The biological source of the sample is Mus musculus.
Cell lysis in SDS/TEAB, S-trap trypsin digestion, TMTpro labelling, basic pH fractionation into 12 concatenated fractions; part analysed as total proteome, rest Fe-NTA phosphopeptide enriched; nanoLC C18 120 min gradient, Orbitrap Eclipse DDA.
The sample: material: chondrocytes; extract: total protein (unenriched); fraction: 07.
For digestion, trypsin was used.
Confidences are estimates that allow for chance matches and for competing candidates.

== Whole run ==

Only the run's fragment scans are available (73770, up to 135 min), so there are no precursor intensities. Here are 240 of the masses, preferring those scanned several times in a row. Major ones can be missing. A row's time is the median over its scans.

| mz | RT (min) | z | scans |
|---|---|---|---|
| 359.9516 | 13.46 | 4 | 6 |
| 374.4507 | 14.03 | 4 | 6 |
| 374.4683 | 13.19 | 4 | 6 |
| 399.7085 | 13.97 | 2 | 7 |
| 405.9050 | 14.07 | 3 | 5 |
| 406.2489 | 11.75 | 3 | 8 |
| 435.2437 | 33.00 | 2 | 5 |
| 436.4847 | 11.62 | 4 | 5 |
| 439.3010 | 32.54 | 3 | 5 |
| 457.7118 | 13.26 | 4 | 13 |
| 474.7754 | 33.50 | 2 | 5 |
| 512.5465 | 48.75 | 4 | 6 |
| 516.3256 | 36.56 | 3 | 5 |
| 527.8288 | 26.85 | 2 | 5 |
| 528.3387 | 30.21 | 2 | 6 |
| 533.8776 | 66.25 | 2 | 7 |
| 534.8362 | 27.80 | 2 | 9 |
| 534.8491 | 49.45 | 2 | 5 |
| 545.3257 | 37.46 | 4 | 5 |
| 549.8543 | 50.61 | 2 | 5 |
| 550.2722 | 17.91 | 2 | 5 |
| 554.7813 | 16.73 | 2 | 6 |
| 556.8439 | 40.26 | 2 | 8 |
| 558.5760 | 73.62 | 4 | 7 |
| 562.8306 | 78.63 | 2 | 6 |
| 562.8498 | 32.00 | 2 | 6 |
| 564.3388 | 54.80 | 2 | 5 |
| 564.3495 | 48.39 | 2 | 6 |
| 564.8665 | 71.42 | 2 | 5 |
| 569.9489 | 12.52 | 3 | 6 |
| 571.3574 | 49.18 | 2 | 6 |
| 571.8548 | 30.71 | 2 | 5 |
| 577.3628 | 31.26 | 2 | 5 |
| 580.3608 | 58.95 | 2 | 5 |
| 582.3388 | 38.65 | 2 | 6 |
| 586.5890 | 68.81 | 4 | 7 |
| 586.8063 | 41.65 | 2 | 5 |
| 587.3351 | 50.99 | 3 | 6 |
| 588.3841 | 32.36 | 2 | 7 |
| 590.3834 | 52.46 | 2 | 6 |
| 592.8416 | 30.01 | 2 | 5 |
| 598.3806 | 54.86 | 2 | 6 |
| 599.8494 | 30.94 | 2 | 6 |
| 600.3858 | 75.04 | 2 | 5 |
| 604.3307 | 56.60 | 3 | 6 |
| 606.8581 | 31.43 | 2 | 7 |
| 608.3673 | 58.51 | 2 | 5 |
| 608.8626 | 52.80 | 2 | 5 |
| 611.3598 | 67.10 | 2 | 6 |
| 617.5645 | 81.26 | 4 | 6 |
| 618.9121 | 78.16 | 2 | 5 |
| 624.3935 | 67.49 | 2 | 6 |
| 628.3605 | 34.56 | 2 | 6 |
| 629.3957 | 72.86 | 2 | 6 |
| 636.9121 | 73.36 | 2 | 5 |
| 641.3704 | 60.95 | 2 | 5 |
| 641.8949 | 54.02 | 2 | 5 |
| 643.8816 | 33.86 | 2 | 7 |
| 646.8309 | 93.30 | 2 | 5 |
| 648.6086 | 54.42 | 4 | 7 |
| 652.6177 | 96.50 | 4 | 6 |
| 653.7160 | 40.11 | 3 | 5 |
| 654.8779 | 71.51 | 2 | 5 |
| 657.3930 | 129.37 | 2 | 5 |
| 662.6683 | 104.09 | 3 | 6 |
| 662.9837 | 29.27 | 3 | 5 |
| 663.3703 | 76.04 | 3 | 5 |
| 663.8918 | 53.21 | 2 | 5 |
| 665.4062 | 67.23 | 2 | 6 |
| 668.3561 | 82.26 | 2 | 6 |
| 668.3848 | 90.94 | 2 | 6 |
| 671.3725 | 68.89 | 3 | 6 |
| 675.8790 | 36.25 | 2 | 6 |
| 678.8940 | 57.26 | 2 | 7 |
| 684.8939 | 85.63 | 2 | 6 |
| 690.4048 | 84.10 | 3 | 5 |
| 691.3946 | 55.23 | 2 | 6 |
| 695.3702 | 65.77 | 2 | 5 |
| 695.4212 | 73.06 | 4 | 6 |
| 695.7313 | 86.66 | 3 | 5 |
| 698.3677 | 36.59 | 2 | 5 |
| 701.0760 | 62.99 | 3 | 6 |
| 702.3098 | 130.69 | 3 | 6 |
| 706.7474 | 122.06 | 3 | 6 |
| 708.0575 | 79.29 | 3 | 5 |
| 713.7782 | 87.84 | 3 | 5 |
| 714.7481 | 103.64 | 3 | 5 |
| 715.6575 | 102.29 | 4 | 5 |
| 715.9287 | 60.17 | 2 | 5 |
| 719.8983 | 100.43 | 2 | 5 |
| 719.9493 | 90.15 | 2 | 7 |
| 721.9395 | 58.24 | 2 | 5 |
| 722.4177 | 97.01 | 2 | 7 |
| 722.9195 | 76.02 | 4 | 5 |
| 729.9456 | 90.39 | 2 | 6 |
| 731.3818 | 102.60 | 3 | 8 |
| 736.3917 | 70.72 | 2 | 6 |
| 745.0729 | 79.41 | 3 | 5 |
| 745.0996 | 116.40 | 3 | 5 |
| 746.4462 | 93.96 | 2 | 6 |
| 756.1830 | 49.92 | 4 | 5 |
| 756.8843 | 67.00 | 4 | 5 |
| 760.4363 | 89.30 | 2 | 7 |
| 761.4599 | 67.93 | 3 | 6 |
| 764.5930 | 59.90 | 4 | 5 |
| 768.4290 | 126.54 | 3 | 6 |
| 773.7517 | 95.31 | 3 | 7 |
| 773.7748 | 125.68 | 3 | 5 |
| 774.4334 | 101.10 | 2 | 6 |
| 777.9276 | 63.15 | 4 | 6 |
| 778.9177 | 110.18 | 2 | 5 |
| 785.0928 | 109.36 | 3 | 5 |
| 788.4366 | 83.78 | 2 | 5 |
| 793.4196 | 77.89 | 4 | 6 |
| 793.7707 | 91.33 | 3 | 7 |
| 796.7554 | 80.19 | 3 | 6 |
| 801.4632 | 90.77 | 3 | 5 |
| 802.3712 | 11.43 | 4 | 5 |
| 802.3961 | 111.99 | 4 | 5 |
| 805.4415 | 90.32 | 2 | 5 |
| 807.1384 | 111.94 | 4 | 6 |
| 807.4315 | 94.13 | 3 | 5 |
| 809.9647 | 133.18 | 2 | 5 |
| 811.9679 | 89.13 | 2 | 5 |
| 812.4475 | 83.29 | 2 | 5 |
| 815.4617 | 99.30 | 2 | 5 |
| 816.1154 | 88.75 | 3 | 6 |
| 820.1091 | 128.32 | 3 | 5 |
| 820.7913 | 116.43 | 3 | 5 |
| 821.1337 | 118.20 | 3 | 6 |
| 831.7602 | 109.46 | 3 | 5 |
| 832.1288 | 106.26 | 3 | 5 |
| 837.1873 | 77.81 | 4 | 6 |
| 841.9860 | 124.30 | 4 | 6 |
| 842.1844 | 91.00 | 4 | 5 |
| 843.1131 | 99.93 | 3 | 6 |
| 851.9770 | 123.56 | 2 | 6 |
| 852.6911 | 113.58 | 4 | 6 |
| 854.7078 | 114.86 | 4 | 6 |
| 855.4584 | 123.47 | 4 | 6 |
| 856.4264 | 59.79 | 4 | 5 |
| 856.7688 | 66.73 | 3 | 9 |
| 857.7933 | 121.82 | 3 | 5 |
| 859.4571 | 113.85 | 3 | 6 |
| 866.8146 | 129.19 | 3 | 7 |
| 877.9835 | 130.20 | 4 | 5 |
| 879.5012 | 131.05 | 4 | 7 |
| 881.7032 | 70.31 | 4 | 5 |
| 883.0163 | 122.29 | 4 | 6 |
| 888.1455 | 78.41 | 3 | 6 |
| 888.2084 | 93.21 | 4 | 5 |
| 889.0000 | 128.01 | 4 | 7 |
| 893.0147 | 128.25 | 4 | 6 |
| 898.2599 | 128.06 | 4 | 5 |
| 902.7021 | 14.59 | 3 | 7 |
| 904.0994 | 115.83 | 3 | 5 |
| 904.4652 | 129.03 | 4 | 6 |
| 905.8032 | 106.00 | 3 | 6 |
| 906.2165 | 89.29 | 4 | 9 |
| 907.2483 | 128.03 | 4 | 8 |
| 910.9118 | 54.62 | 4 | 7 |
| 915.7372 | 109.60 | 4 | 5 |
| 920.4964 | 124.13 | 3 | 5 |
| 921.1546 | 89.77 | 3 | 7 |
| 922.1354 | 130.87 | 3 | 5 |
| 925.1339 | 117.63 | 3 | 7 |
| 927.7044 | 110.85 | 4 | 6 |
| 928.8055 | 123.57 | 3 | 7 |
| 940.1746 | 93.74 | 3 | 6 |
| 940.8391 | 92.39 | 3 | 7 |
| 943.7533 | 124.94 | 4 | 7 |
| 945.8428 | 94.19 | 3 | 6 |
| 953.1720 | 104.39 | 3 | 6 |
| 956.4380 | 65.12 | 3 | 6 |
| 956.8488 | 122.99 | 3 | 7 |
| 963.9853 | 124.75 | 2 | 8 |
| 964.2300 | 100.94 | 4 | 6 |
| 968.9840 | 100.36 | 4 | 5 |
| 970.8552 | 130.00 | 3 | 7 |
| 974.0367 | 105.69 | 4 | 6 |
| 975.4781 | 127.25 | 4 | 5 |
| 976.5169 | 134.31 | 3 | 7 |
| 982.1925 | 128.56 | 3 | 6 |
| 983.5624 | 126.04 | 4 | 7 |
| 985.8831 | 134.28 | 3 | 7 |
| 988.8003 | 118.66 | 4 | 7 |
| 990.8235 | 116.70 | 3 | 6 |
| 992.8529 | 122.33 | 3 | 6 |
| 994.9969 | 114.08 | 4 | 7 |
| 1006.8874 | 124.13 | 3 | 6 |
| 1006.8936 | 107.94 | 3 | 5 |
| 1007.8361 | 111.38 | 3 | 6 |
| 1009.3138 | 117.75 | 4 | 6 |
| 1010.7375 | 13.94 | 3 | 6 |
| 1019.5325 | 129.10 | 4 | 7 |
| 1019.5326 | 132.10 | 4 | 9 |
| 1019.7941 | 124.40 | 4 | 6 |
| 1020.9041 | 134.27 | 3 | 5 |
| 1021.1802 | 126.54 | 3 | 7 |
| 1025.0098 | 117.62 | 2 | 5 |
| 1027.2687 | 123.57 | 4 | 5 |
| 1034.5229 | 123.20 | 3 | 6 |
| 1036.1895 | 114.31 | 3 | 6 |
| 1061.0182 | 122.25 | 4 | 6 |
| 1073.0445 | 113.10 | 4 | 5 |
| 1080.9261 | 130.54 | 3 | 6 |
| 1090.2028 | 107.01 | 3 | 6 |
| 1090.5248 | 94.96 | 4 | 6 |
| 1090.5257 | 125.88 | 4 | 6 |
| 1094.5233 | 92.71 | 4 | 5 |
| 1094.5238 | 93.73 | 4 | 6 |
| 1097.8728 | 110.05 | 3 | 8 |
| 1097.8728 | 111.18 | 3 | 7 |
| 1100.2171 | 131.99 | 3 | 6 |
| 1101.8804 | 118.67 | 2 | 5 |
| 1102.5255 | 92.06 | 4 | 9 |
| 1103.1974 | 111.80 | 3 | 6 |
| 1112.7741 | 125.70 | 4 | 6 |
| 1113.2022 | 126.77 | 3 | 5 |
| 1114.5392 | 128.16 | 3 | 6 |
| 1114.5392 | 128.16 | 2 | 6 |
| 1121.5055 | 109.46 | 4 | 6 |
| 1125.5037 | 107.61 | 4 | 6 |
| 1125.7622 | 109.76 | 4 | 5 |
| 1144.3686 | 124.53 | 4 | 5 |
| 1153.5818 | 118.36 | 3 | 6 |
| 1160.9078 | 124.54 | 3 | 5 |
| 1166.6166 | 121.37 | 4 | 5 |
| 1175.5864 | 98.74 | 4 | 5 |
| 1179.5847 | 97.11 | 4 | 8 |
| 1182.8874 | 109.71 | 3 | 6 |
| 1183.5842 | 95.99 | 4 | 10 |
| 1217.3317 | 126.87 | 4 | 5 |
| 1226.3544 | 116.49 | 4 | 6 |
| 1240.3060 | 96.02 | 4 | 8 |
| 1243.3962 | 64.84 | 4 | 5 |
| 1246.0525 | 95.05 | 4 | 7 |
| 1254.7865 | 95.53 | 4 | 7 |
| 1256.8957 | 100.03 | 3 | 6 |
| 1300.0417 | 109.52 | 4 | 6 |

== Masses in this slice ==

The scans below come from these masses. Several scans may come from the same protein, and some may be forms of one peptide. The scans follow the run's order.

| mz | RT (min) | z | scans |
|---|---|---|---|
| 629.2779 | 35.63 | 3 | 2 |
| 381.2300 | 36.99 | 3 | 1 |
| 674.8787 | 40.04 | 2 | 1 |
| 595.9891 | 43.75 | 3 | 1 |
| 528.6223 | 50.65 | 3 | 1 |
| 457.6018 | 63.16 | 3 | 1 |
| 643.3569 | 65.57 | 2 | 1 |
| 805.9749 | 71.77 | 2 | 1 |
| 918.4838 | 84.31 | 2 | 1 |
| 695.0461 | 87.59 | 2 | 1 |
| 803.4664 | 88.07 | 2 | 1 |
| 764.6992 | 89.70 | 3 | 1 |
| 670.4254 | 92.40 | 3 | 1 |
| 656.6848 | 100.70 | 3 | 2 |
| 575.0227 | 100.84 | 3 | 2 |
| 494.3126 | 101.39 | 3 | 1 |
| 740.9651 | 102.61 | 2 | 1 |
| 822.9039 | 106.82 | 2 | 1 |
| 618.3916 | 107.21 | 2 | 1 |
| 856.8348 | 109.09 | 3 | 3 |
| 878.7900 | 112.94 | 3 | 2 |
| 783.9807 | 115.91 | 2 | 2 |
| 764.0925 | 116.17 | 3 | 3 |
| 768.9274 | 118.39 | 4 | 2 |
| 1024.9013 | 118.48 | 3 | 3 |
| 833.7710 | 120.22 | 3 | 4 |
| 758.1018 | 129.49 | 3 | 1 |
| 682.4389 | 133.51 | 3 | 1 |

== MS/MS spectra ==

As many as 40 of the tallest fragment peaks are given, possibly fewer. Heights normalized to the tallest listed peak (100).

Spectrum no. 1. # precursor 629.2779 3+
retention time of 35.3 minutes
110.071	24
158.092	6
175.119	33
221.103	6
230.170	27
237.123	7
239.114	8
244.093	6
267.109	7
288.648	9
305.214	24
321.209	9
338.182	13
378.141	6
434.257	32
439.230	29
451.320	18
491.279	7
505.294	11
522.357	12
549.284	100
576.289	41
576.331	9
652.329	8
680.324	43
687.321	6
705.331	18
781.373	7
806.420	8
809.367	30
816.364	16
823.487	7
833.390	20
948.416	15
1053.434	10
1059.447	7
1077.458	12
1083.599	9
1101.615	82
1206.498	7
Peak labels:
110.071: Imm-H
158.092: y1-17
175.119: y1
221.103: internal HT-18
239.114: internal HT
244.093: internal DQ
267.109: internal EH
288.648: y4^2+
305.214: whole tag
338.182: y2
434.257: b1
439.230: y3
549.284: b2
576.289: y4
652.329: a3
680.324: b3
687.321: y5-18
705.331: y5
781.373: a4
809.367: b4
816.364: y6-17
833.390: y6
948.416: y7
1053.434: b6
1059.447: y8-18
1077.458: y8
1206.498: y9
Best hit: (+304.21)-EDMEEDQEHTYR
Certainty: 0.99
From: Transmembrane 9 superfamily member 4 (Tm9sf4, Q8BH24)

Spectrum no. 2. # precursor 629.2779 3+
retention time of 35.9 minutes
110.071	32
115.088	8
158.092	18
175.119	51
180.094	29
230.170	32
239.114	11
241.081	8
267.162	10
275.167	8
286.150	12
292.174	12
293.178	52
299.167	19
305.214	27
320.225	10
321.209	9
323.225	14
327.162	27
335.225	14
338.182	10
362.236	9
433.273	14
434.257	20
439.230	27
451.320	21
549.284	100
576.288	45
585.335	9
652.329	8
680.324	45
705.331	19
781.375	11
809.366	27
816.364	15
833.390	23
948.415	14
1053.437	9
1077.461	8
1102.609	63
The same precursor as scan 1. The peaks in common include that scan's y1, y2, y3, y4, y5, y6, y7 and y8.
Peak labels:
110.071: Imm-H
158.092: y1-17
175.119: y1
239.114: internal HT
305.214: whole tag
338.182: y2
434.257: b1
439.230: y3
549.284: b2
576.288: y4
652.329: a3
680.324: b3
705.331: y5
781.375: a4
809.366: b4
816.364: y6-17
833.390: y6
948.415: y7
1053.437: b6
1077.461: y8
Best hit: (+304.21)-EDMEEDQEHTYR
Certainty: 0.99
From: Transmembrane 9 superfamily member 4 (Tm9sf4, Q8BH24)

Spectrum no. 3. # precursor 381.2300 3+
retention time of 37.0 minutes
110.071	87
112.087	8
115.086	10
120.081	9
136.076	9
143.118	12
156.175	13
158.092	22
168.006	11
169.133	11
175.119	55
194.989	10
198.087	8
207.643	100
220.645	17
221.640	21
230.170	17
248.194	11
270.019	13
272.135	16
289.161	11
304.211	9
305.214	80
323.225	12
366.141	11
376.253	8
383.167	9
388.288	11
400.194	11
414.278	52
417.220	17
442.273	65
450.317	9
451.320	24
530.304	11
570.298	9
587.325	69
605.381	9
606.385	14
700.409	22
Peak labels:
110.071: Imm-H
112.087: Imm-R-17
158.092: y1-17
175.119: y1
221.640: b1^2+
272.135: y2-17
289.161: y2
305.214: whole tag
400.194: y3-17
414.278: a1
417.220: y3
442.273: b1
530.304: y4
570.298: y5-17
587.325: y5
700.409: y6
Best hit: (+304.21)-HLGLQNR
Certainty: 0.99
From: Mesoderm-specific transcript protein (Mest, Q07646)

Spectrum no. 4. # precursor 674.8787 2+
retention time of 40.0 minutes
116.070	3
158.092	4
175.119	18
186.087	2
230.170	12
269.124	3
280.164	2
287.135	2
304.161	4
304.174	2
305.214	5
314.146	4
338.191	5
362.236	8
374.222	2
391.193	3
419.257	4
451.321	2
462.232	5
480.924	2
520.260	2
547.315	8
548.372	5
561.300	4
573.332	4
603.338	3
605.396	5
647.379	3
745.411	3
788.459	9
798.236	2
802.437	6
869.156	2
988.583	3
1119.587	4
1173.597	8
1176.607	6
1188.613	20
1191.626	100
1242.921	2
Peak labels:
158.092: y1-17
175.119: y1
287.135: y2-17
304.161: y2
305.214: whole tag
314.146: internal GQQ
362.236: b1
391.193: y3
419.257: b2
462.232: y4
547.315: b3
561.300: y5
788.459: b5
802.437: y7
Best hit: (+304.21)-GGQQLVASER
Certainty: 0.99
From: Obscurin-like protein 1 (Obsl1, D3YYU8)

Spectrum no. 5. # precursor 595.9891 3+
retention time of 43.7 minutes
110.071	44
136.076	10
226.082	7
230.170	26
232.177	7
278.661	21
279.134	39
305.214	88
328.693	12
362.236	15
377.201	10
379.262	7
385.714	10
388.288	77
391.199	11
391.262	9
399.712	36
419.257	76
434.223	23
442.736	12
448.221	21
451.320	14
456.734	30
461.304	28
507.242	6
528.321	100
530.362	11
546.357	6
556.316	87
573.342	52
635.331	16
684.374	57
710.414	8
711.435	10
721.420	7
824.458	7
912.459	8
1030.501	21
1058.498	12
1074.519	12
Peak labels:
110.071: Imm-H
136.076: Imm-Y
278.661: b3^2+
279.134: y2
305.214: whole tag
362.236: b1
391.199: b5-17^2+
391.262: a2
399.712: b5^2+
419.257: b2
448.221: b6-17^2+
456.734: b6^2+
528.321: a3
530.362: internal K(+304.21)P
556.316: b3
684.374: b4
710.414: internal NYK(+304.21)
711.435: y3
824.458: internal NNYK(+304.21)
912.459: b6
1058.498: b7-17
Best hit: (+304.21)-GGHQNNYK(+304.21)PY
Certainty: 0.99
From: Heterogeneous nuclear ribonucleoprotein A/B (Hnrnpab, Q99020)

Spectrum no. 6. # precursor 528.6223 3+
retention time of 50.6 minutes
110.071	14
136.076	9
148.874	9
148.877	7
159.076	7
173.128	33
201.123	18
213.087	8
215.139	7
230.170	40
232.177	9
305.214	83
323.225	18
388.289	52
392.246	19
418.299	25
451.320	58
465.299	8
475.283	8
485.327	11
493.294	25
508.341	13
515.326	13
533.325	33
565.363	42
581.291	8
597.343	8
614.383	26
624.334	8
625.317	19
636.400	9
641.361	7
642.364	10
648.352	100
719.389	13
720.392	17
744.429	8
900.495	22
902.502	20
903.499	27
Peak labels:
305.214: whole tag
418.299: b1
451.320: y1
508.341: y2
533.325: b2
565.363: y3
636.400: y4
648.352: b3
719.389: b4
Best hit: (+304.21)-LDDANDAGGK(+304.21)
Certainty: 0.99
From: DNA topoisomerase 2-beta (Top2b, Q64511)

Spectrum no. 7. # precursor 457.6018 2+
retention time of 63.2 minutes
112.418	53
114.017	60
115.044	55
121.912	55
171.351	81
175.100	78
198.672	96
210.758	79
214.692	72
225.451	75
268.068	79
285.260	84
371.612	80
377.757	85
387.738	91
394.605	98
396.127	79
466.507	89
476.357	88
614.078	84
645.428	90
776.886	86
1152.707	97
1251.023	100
Peak labels: none made
Best hit: no confident match

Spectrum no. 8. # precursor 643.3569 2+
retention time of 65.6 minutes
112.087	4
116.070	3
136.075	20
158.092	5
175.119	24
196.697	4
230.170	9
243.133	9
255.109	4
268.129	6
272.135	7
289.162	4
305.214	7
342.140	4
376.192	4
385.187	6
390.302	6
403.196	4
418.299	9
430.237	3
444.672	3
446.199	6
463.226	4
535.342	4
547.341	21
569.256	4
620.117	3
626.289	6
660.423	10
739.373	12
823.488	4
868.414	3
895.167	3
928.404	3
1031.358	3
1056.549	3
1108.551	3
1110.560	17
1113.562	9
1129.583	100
Peak labels:
112.087: Imm-R-17
136.075: Imm-Y
158.092: y1-17
175.119: y1
272.135: y2-17
289.162: y2
305.214: whole tag
376.192: y3
390.302: a1
418.299: b1
446.199: y4-17
463.226: y4
547.341: b2
626.289: y5
660.423: b3
739.373: y6
823.488: b4
868.414: y7
Best hit: (+304.21)-LELYSSNR
Certainty: 0.99
From: Transmembrane 9 superfamily member 4 (Tm9sf4, Q8BH24)

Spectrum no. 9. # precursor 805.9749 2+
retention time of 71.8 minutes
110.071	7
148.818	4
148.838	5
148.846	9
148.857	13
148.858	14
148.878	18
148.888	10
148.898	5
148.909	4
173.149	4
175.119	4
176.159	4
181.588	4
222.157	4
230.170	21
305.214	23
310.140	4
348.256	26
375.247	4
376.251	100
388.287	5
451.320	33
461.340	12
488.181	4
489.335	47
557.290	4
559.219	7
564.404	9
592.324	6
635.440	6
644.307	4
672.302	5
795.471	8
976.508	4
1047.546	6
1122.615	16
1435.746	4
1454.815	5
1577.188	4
Peak labels:
305.214: whole tag
348.256: a1
376.251: b1
451.320: y1
461.340: a2
488.181: internal PTEC(+57.02)
489.335: b2
559.219: internal PTEC(+57.02)A
564.404: y2
635.440: y3
672.302: internal PTEC(+57.02)AI
795.471: y4
976.508: b6
1047.546: b7
1122.615: y7
Best hit: (+304.21)-AIPTEC(+57.02)AIK(+304.21)
Certainty: 0.99
From: Serine/threonine-protein kinase RIO3 (Riok3, Q9DBU3)

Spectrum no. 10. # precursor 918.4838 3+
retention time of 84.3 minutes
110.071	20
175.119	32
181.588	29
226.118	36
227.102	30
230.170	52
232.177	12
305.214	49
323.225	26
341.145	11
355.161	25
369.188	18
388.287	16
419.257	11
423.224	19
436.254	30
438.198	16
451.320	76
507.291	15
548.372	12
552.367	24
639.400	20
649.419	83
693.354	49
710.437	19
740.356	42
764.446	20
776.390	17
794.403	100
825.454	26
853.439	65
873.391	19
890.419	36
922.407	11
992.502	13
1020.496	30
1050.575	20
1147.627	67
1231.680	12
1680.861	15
Peak labels:
305.214: whole tag
355.161: internal PQE
451.320: y1
552.367: y2
649.419: y3
740.356: b4
764.446: y4
853.439: b5
1231.680: y8
Best hit: (+304.21)-SSC(+57.02)TLPEGANSLPQEIDPTK(+304.21) selected as M+1
Certainty: 0.90
From: Transmembrane 9 superfamily member 4 (Tm9sf4, Q8BH24)

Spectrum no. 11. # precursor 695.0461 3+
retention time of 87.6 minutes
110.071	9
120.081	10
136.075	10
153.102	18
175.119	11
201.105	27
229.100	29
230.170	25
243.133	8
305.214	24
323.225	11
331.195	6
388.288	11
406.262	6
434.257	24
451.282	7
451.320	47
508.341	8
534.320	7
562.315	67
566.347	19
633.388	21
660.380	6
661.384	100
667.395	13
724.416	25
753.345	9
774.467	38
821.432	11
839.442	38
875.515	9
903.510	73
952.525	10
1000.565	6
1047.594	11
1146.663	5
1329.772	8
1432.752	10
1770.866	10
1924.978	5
Peak labels:
201.105: internal PM-28
229.100: internal PM
243.133: internal LE
305.214: whole tag
406.262: a1
434.257: b1
451.320: y1
534.320: a2
562.315: b2
566.347: y2
633.388: a3
661.384: b3
667.395: y3
724.416: y4
774.467: b4
821.432: y5-18
839.442: y5
875.515: a5
903.510: b5
952.525: y6
1000.565: b6
Best hit: (+304.21)-EQVLEPMLN(+0.98)GTDK(+304.21)
Certainty: 0.99
From: DNA topoisomerase 2-beta (Top2b, Q64511)

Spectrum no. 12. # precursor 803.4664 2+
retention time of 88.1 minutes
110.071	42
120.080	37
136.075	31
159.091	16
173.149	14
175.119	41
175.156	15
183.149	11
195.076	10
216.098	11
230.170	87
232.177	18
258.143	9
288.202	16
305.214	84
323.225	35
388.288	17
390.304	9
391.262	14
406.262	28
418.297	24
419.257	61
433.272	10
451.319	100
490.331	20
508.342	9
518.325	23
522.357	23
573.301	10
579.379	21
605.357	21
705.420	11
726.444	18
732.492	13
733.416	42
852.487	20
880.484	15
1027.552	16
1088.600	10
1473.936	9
Peak labels:
120.080: Imm-F
305.214: whole tag
391.262: a1
419.257: b1
451.319: y1
490.331: a2
518.325: b2
579.379: y2
605.357: b3
705.420: a4
726.444: y3
733.416: b4
852.487: a5
880.484: b5
1027.552: b6
1088.600: y6
Best hit: (+304.21)-NVSQFFQK(+304.21)
Certainty: 0.99
From: Serine/threonine-protein kinase RIO3 (Riok3, Q9DBU3)

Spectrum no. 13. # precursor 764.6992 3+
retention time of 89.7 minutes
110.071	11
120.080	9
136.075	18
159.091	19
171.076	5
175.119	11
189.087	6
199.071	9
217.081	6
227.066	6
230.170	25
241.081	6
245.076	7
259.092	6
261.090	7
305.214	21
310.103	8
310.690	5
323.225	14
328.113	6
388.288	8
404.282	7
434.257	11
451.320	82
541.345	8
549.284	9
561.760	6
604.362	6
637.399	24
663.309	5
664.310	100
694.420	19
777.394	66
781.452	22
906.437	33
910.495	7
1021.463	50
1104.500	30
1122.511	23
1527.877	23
Peak labels:
159.091: Imm-W
189.087: internal DT-28
199.071: internal DT-18
217.081: internal DT
227.066: internal ED-18
241.081: internal EE-18
245.076: internal ED
259.092: internal EE
261.090: internal ME
305.214: whole tag
310.690: y2-17^2+
434.257: b1
451.320: y1
549.284: b2
637.399: y2
664.310: b3
694.420: y3
777.394: b4
781.452: y4
906.437: b5
910.495: y5
1021.463: b6
1104.500: b7-18
1122.511: b7
Best hit: (+304.21)-EDDIEDTMEESGWK(+304.21)
Certainty: 0.99
From: Transmembrane 9 superfamily member 4 (Tm9sf4, Q8BH24)

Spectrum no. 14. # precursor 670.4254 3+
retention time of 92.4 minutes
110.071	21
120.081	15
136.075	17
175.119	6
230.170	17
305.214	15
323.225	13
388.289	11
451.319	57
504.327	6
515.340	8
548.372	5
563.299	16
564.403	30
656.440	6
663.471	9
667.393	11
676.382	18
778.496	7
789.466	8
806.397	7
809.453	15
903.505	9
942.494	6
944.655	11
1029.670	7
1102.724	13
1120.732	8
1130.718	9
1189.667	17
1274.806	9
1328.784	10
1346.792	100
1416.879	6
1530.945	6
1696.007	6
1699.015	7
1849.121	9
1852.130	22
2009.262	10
Peak labels:
305.214: whole tag
451.319: y1
515.340: b7^2+
564.403: y2
656.440: b3-17
663.471: y3
778.496: y4
1029.670: b7
1102.724: a8
1130.718: b8
1328.784: b10-18
1346.792: b10
1530.945: y12-18
2009.262: p
Best hit: (+304.21)-RLVVSLGTTDVLK(+304.21)
Certainty: 0.99
From: Cytochrome P450 20A1 (Cyp20a1, Q8BKE6)

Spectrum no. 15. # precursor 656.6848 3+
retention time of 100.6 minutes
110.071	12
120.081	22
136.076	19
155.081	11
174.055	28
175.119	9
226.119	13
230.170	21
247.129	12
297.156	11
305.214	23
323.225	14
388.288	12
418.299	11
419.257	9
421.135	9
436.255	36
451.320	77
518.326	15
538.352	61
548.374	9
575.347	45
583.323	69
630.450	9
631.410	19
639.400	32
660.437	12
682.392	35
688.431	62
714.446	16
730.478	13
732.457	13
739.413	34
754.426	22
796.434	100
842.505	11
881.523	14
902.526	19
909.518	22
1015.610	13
Peak labels:
120.081: Imm-F
305.214: whole tag
421.135: internal SW(+31.99)D
436.255: b1
451.320: y1
538.352: y2
583.323: b2
639.400: y3
682.392: b3
739.413: b4
754.426: y4
796.434: b5
881.523: a6
909.518: b6
Best hit: (+304.21)-MFVGGLSW(+31.99)DTSK(+304.21)
Certainty: 0.90
From: Heterogeneous nuclear ribonucleoprotein A/B (Hnrnpab, Q99020)

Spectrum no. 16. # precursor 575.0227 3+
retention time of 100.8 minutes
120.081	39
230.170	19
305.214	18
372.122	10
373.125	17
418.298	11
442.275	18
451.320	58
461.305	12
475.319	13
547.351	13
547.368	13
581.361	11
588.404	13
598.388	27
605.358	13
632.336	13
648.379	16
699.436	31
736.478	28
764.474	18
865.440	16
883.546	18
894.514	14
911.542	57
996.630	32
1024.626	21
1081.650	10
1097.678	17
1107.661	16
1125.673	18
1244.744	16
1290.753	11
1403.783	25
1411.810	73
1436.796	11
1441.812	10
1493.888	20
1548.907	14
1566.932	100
Peak labels:
120.081: Imm-F
305.214: whole tag
451.320: y1
581.361: y2-17
598.388: y2
648.379: b3-17
699.436: y3
736.478: a4
764.474: b4
883.546: a5
894.514: b5-17
911.542: b5
996.630: a6
1024.626: b6
1097.678: a7
1107.661: b7-18
1125.673: b7
1244.744: y8-18
Best hit: (+304.21)-RGFVFITFK(+304.21)
Certainty: 0.99
From: Heterogeneous nuclear ribonucleoprotein A/B (Hnrnpab, Q99020)

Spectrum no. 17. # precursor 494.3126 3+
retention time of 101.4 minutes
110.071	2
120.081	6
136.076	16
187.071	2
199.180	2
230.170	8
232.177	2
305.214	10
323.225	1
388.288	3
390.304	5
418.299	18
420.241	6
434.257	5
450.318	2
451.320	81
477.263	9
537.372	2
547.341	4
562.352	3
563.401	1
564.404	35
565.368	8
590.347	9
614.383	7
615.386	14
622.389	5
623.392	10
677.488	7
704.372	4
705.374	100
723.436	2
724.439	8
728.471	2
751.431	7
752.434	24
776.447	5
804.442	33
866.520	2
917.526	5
Peak labels:
305.214: whole tag
420.241: b1
451.320: y1
477.263: b2
562.352: a3
564.404: y2
590.347: b3
677.488: y3
705.374: b4
776.447: a5
804.442: b5
917.526: b6
Best hit: (+304.21)-N(+0.98)GLDVLLK(+304.21)
Certainty: 0.99
From: Mitochondrial 2-oxoglutarate/malate carrier protein (Slc25a11, Q9CR62)

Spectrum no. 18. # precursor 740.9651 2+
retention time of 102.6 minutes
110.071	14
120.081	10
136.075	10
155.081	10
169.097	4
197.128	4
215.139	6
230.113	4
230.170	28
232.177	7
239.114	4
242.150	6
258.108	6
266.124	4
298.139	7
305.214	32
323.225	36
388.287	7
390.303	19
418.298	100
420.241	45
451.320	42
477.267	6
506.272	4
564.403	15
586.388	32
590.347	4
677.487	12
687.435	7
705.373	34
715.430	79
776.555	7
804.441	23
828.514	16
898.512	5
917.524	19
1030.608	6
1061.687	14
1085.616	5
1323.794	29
Same neutral mass as scan 17, in a different charge state. The peaks in common include scan 17's b2, b3, b4, b5, b6, y1, y2 and y3.
Peak labels:
305.214: whole tag
420.241: b1
451.320: y1
477.267: b2
564.403: y2
590.347: b3
677.487: y3
705.373: b4
776.555: y4
804.441: b5
917.524: b6
1030.608: b7
1061.687: y7
Best hit: (+304.21)-N(+0.98)GLDVLLK(+304.21)
Certainty: 0.99
From: Mitochondrial 2-oxoglutarate/malate carrier protein (Slc25a11, Q9CR62)

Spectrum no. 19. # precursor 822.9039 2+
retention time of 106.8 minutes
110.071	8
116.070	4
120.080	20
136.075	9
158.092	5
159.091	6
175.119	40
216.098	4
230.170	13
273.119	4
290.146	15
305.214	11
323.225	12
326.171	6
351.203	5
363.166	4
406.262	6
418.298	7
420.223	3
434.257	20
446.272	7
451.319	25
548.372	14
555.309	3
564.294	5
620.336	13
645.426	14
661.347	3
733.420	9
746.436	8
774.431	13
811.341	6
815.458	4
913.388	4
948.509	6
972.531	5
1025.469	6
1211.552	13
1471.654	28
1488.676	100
Peak labels:
120.080: Imm-F
158.092: y1-17
159.091: Imm-W
175.119: y1
273.119: y2-17
290.146: y2
305.214: whole tag
363.166: internal TNF
406.262: a1
434.257: b1
620.336: b2
733.420: b3
811.341: y6
948.509: b5
1025.469: y8
1211.552: y9
Best hit: (+304.21)-EWLTNFMEDR
Certainty: 0.99
From: DNA topoisomerase 2-beta (Top2b, Q64511) (or a close relative)

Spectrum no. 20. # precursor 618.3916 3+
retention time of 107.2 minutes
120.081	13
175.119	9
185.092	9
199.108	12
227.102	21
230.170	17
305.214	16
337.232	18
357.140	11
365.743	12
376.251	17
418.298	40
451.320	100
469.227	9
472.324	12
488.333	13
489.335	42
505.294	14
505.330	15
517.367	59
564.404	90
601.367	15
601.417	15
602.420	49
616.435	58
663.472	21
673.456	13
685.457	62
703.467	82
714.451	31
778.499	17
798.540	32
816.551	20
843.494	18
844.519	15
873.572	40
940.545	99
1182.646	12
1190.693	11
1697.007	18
Compared with scan 14, the neutral mass is about 156.10 Da lighter. The peaks in common include scan 14's y1, y2, y3 and y4. Moved by the same mass: scan 14's b7 to 873.572 (b6 here), b10 to 1190.693 (b9 here).
Peak labels:
305.214: whole tag
418.298: b1
451.320: y1
517.367: b2
564.404: y2
616.435: b3
663.472: y3
685.457: b4-18
703.467: b4
778.499: y4
798.540: b5-18
816.551: b5
873.572: b6
1190.693: b9
Best hit: (+304.21)-LVVSLGTTDVLK(+304.21)
Certainty: 0.99
From: Cytochrome P450 20A1 (Cyp20a1, Q8BKE6)
Probable second peptide in the scan: (+304.21)-ALIAGGGAPEIELALR (3+), giving y1 175.119, y4 472.324, b2 489.335, y5 601.367, b3 602.420, b4 673.456, y6 714.451, y7 843.494, b7 844.519, y8 940.545, y12 1182.646

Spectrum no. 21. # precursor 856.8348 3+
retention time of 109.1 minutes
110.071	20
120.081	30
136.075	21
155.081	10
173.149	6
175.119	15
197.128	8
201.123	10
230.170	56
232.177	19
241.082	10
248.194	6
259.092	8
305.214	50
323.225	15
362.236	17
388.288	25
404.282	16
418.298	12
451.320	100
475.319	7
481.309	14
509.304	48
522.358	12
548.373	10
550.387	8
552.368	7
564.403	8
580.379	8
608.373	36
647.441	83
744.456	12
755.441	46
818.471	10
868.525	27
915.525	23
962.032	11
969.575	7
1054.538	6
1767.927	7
Peak labels:
120.081: Imm-F
197.128: internal PV
241.082: internal EE-18
259.092: internal EE
305.214: whole tag
362.236: b1
451.320: y1
481.309: a2
509.304: b2
550.387: y2
580.379: a3
608.373: b3
647.441: y3
744.456: y4-18
755.441: b4
868.525: b5
969.575: b6
Best hit: (+304.21)-GFVFITFK(+304.21)EEDPVK(+304.21)
Certainty: 0.99
From: Heterogeneous nuclear ribonucleoprotein A/B (Hnrnpab, Q99020)

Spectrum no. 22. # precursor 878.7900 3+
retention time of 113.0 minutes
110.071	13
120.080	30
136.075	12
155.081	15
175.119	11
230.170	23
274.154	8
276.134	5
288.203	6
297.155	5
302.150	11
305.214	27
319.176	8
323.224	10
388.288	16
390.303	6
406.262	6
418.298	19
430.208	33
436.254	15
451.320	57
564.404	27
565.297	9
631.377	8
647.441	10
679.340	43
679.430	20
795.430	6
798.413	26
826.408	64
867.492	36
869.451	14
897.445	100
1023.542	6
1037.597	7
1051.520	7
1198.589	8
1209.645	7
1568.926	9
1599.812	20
Peak labels:
120.080: Imm-F
155.081: internal PG
276.134: internal FQ
302.150: internal PGF
305.214: whole tag
430.208: internal NFAP
436.254: b1
451.320: y1
564.404: y2
565.297: b2
679.340: b3
679.430: y3
798.413: a4
826.408: b4
867.492: y5
869.451: a5
897.445: b5
1037.597: y7
1051.520: b7
1198.589: b8
1209.645: y9
Best hit: (+304.21)-MENFAPGFQVGDGIGMDLK(+304.21)
Certainty: 0.99
From: Serine/threonine-protein kinase RIO3 (Riok3, Q9DBU3)

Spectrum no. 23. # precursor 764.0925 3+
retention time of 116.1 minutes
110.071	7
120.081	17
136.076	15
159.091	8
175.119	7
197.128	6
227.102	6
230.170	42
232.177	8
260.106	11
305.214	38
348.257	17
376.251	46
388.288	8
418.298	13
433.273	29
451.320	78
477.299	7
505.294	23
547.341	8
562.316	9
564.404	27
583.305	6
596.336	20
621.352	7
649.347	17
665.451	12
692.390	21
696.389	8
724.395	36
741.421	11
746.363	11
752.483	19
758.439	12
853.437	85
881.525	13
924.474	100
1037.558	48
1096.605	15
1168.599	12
Peak labels:
136.076: Imm-Y
260.106: internal MQ
305.214: whole tag
433.273: b1
451.320: y1
564.404: y2
596.336: b2
665.451: y3
724.395: b3
752.483: y4
853.437: b4
881.525: y5
924.474: b5
1037.558: b6
1168.599: b7
Best hit: (+304.21)-QYQEALMQLESTLK(+304.21)
Certainty: 0.99
From: Cytochrome P450 20A1 (Cyp20a1, Q8BKE6)

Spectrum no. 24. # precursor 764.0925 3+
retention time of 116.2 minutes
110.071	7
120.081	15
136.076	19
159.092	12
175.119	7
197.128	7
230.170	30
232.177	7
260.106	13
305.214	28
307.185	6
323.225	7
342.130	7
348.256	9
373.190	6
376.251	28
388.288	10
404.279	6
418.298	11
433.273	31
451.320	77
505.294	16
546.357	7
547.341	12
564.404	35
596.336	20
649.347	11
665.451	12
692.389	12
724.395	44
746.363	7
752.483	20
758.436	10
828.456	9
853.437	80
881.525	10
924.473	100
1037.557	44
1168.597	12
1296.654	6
The same precursor as scan 23 and at about the same time. Shared peaks include scan 23's b5, b6, b7, y1, y2, y3, y4 and y5.
Peak labels:
136.076: Imm-Y
260.106: internal MQ
305.214: whole tag
373.190: internal LMQ
433.273: b1
451.320: y1
564.404: y2
596.336: b2
665.451: y3
724.395: b3
752.483: y4
853.437: b4
881.525: y5
924.473: b5
1037.557: b6
1168.597: b7
1296.654: b8
Best hit: (+304.21)-QYQEALMQLESTLK(+304.21)
Certainty: 0.99
From: Cytochrome P450 20A1 (Cyp20a1, Q8BKE6)

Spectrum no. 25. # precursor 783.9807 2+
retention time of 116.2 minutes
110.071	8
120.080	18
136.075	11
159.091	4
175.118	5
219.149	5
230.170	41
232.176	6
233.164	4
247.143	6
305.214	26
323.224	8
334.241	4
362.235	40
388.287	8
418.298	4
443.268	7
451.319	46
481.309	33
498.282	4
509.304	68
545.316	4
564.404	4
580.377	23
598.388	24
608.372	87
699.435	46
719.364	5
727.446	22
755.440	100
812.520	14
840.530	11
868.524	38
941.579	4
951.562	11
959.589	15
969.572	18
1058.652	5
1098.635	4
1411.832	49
Against scan 16, this peptide measures about 156.10 Da lighter. The peaks in common include that scan's y1, y2 and y3. Moved by the same mass: that scan's b4 to 608.372 (b3 here), b5 to 755.440 (b4 here), b6 to 868.524 (b5 here), b7 to 969.572 (b6 here).
Peak labels:
120.080: Imm-F
219.149: internal FV-28
247.143: internal FV
305.214: whole tag
334.241: a1
362.235: b1
451.319: y1
481.309: a2
509.304: b2
580.377: a3
598.388: y2
608.372: b3
699.435: y3
727.446: a4
755.440: b4
812.520: y4
840.530: a5
868.524: b5
941.579: y5-18
951.562: b6-18
959.589: y5
969.572: b6
1058.652: y6
1098.635: b7-18
Best hit: (+304.21)-GFVFITFK(+304.21)
Certainty: 0.99
From: Heterogeneous nuclear ribonucleoprotein A/B (Hnrnpab, Q99020)

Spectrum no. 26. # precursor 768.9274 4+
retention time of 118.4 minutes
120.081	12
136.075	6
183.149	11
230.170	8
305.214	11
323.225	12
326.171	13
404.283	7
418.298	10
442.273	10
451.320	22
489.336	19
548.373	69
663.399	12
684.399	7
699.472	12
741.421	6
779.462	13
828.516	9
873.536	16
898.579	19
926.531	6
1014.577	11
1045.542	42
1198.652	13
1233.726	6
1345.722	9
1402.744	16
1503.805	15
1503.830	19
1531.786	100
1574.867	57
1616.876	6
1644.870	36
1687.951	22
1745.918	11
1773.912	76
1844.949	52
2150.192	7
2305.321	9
Peak labels:
120.081: Imm-F
136.075: Imm-Y
305.214: whole tag
326.171: internal PID
418.298: b1
451.320: y1
548.373: y2
663.399: y3
873.536: y5
1198.652: b7
1345.722: b8
1402.744: b9
1531.786: b10
1616.876: a11
1644.870: b11
1745.918: a12
1773.912: b12
1844.949: b13
Best hit: (+304.21)-IREYFGQFGEIEAIELPIDPK(+304.21)
Certainty: 0.99
From: Heterogeneous nuclear ribonucleoprotein A/B (Hnrnpab, Q99020)
Probable second peptide in the scan: (+304.21)-VFLDFFTYAPPK(+304.21)PR (3+), giving b4 779.462, y5 898.579, b5 926.531, y8 1233.726

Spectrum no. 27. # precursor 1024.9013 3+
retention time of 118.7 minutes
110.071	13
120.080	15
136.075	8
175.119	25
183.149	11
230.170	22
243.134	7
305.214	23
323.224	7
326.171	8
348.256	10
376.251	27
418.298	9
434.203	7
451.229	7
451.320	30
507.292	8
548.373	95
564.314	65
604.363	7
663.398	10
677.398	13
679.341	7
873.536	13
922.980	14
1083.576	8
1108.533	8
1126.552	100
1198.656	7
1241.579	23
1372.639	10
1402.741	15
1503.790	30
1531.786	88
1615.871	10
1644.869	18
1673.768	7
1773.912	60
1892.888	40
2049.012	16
Same neutral mass as scan 26, at another charge and at about the same time. The peaks in common include that scan's b9, b10, b11, b12, y1, y2, y3 and y5.
Peak labels:
120.080: Imm-F
136.075: Imm-Y
243.134: internal EI
305.214: whole tag
326.171: internal PID
418.298: b1
451.320: y1
507.292: b5^2+
548.373: y2
663.398: y3
873.536: y5
922.980: b13^2+
1198.656: b7
1402.741: b9
1503.790: a10
1531.786: b10
1644.869: b11
1773.912: b12
Best hit: (+304.21)-IREYFGQFGEIEAIELPIDPK(+304.21)
Certainty: 0.99
From: Heterogeneous nuclear ribonucleoprotein A/B (Hnrnpab, Q99020)

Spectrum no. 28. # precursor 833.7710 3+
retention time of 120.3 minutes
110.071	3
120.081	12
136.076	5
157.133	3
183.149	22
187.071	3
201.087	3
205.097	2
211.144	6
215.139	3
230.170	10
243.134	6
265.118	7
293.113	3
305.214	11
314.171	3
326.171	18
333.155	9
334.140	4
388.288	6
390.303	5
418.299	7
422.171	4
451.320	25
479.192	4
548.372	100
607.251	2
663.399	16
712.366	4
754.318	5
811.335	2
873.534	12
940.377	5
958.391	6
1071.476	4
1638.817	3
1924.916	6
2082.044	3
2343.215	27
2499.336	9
Compared with scan 26, this peptide measures about 573.39 Da lighter. Shared peaks include that scan's y1, y2, y3 and y5. Moved by the same mass: that scan's b10 to 958.391 (b8 here), b11 to 1071.476 (b9 here).
Peak labels:
120.081: Imm-F
136.076: Imm-Y
183.149: internal LP-28
187.071: internal GE
201.087: internal EA
205.097: internal FG
211.144: internal LP
215.139: internal EI-28
243.134: internal EI
265.118: a2
293.113: b2
305.214: whole tag
314.171: internal IEA
326.171: internal PID
333.155: internal FGQ
334.140: internal FGE
422.171: b3-18
451.320: y1
479.192: b4-18
548.372: y2
607.251: b5-18
663.399: y3
754.318: b6-18
811.335: b7-18
873.534: y5
940.377: b8-18
958.391: b8
1071.476: b9
Best hit: EYFGQFGEIEAIELPIDPK(+304.21)
Certainty: 0.90
From: Heterogeneous nuclear ribonucleoprotein A/B (Hnrnpab, Q99020)

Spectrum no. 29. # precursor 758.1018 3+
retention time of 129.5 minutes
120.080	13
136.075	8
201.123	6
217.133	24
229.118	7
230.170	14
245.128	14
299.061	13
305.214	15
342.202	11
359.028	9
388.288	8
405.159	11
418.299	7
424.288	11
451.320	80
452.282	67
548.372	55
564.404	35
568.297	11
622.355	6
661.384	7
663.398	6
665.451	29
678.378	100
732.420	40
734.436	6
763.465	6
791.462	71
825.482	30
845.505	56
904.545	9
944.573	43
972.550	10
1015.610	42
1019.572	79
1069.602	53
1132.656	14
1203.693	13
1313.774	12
Peak labels:
120.080: Imm-F
201.123: internal LD-28
217.133: internal PF-28
229.118: internal LD
245.128: internal PF
305.214: whole tag
342.202: internal ILD
405.159: internal PFC(+57.02)
424.288: a1
451.320: y1
452.282: b1
564.404: y2
568.297: internal PEILD
665.451: y3
678.378: b3
732.420: y10-18^2+
763.465: a4
791.462: b4
825.482: y4
904.545: b5
972.550: y5
1019.572: b6
1069.602: y6
1132.656: b7
1203.693: b8
Best hit: (+304.21)-FPEILDLAPFC(+57.02)TLK(+304.21)
Certainty: 0.99
From: Ubiquitin carboxyl-terminal hydrolase 16 (Usp16, Q99LG0)
Probable second peptide in the scan: (+304.21)-INEAIVAVQAIIADPK(+304.21) (3+), giving y2 548.372, b3 661.384, y3 663.398, y4 734.436, b5 845.505, b6 944.573, b7 1015.610, b10 1313.774

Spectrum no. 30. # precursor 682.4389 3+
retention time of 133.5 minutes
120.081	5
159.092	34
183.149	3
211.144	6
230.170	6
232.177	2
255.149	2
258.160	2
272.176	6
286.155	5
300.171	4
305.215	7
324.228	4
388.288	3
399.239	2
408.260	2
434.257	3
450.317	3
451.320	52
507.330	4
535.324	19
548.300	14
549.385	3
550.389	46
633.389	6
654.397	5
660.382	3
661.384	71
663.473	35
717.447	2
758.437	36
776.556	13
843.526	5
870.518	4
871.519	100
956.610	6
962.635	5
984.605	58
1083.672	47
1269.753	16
Peak labels:
159.092: Imm-W
183.149: internal LP-28
211.144: internal LP
258.160: internal VW-28
272.176: internal WL-28
286.155: internal VW
300.171: internal WL
305.215: whole tag
324.228: internal LPL
399.239: internal IVW
434.257: b1
451.320: y1
548.300: b2
550.389: y2
633.389: a3
661.384: b3
663.473: y3
758.437: b4
776.556: y4
843.526: a5
871.519: b5
956.610: a6
962.635: y5
984.605: b6
1083.672: b7
1269.753: b8
Best hit: (+304.21)-ENLPLIVWLLVK(+304.21)
Certainty: 0.99
From: Dolichol-phosphate mannosyltransferase subunit 1 (Dpm1, O70152)

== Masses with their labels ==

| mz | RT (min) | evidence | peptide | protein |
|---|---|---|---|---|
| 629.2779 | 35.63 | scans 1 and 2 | (+304.21)-EDMEEDQEHTYR | Tm9sf4 |
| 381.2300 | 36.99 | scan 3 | (+304.21)-HLGLQNR | Mest |
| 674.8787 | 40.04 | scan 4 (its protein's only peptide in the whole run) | (+304.21)-GGQQLVASER | Obsl1 (rests on one peptide) |
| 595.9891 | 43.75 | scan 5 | (+304.21)-GGHQNNYK(+304.21)PY | Hnrnpab |
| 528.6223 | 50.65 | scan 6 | (+304.21)-LDDANDAGGK(+304.21) | Top2b |
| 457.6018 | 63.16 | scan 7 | no label | - |
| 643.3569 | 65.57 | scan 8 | (+304.21)-LELYSSNR | Tm9sf4 |
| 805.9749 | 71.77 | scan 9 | (+304.21)-AIPTEC(+57.02)AIK(+304.21) | Riok3 |
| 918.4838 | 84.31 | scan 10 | (+304.21)-SSC(+57.02)TLPEGANSLPQEIDPTK(+304.21) selected as M+1 | Tm9sf4 |
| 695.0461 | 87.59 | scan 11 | (+304.21)-EQVLEPMLN(+0.98)GTDK(+304.21) | Top2b |
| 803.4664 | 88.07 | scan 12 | (+304.21)-NVSQFFQK(+304.21) | Riok3 |
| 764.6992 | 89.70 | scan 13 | (+304.21)-EDDIEDTMEESGWK(+304.21) | Tm9sf4 |
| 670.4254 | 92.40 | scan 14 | (+304.21)-RLVVSLGTTDVLK(+304.21) | Cyp20a1 |
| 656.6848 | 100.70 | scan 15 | (+304.21)-MFVGGLSW(+31.99)DTSK(+304.21) | Hnrnpab |
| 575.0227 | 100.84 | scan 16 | (+304.21)-RGFVFITFK(+304.21) | Hnrnpab |
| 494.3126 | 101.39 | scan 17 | (+304.21)-N(+0.98)GLDVLLK(+304.21) | Slc25a11 |
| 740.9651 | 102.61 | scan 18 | (+304.21)-N(+0.98)GLDVLLK(+304.21) | Slc25a11 |
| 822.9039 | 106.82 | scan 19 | (+304.21)-EWLTNFMEDR | Top2b (or a close relative) |
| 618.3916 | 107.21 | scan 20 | (+304.21)-LVVSLGTTDVLK(+304.21) | Cyp20a1 |
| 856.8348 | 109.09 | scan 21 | (+304.21)-GFVFITFK(+304.21)EEDPVK(+304.21) | Hnrnpab |
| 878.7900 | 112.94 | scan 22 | (+304.21)-MENFAPGFQVGDGIGMDLK(+304.21) | Riok3 |
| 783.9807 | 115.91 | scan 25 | (+304.21)-GFVFITFK(+304.21) | Hnrnpab |
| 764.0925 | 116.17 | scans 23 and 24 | (+304.21)-QYQEALMQLESTLK(+304.21) | Cyp20a1 |
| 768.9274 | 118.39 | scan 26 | (+304.21)-IREYFGQFGEIEAIELPIDPK(+304.21) | Hnrnpab |
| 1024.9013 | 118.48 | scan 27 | (+304.21)-IREYFGQFGEIEAIELPIDPK(+304.21) | Hnrnpab |
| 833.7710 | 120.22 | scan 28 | EYFGQFGEIEAIELPIDPK(+304.21) | Hnrnpab |
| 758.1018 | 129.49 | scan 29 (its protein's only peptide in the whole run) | (+304.21)-FPEILDLAPFC(+57.02)TLK(+304.21) | Usp16 (rests on one peptide) |
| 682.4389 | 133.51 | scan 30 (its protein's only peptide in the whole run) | (+304.21)-ENLPLIVWLLVK(+304.21) | Dpm1 (rests on one peptide) |

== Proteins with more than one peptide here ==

- Scans 1, 2, 8, 10 and 13: 4 peptides of Transmembrane 9 superfamily member 4 (Tm9sf4, Q8BH24). These scans cover residues 144-151, 193-204, 226-245 and 316-329 of its 643 residues.
- Scans 5, 15, 16, 21, 25, 26, 27 and 28: 7 peptides of Heterogeneous nuclear ribonucleoprotein A/B (Hnrnpab, Q99020). These scans cover residues 77-88, 175-195, 200-214 and 276-285 of its 285 residues.
- Scans 6, 11 and 19: 3 peptides of DNA topoisomerase 2-beta (Top2b, Q64511). These scans cover residues 450-459, 672-681 and 946-958 of its 1612 residues. 1 of the peptides could also come from a close relative.
- Scans 9, 12 and 22: 3 peptides of Serine/threonine-protein kinase RIO3 (Riok3, Q9DBU3). These scans cover residues 179-197, 282-290 and 445-452 of its 519 residues.
- Scans 14, 20, 23 and 24: 3 peptides of Cytochrome P450 20A1 (Cyp20a1, Q8BKE6). These scans cover residues 76-88 and 223-236 of its 462 residues.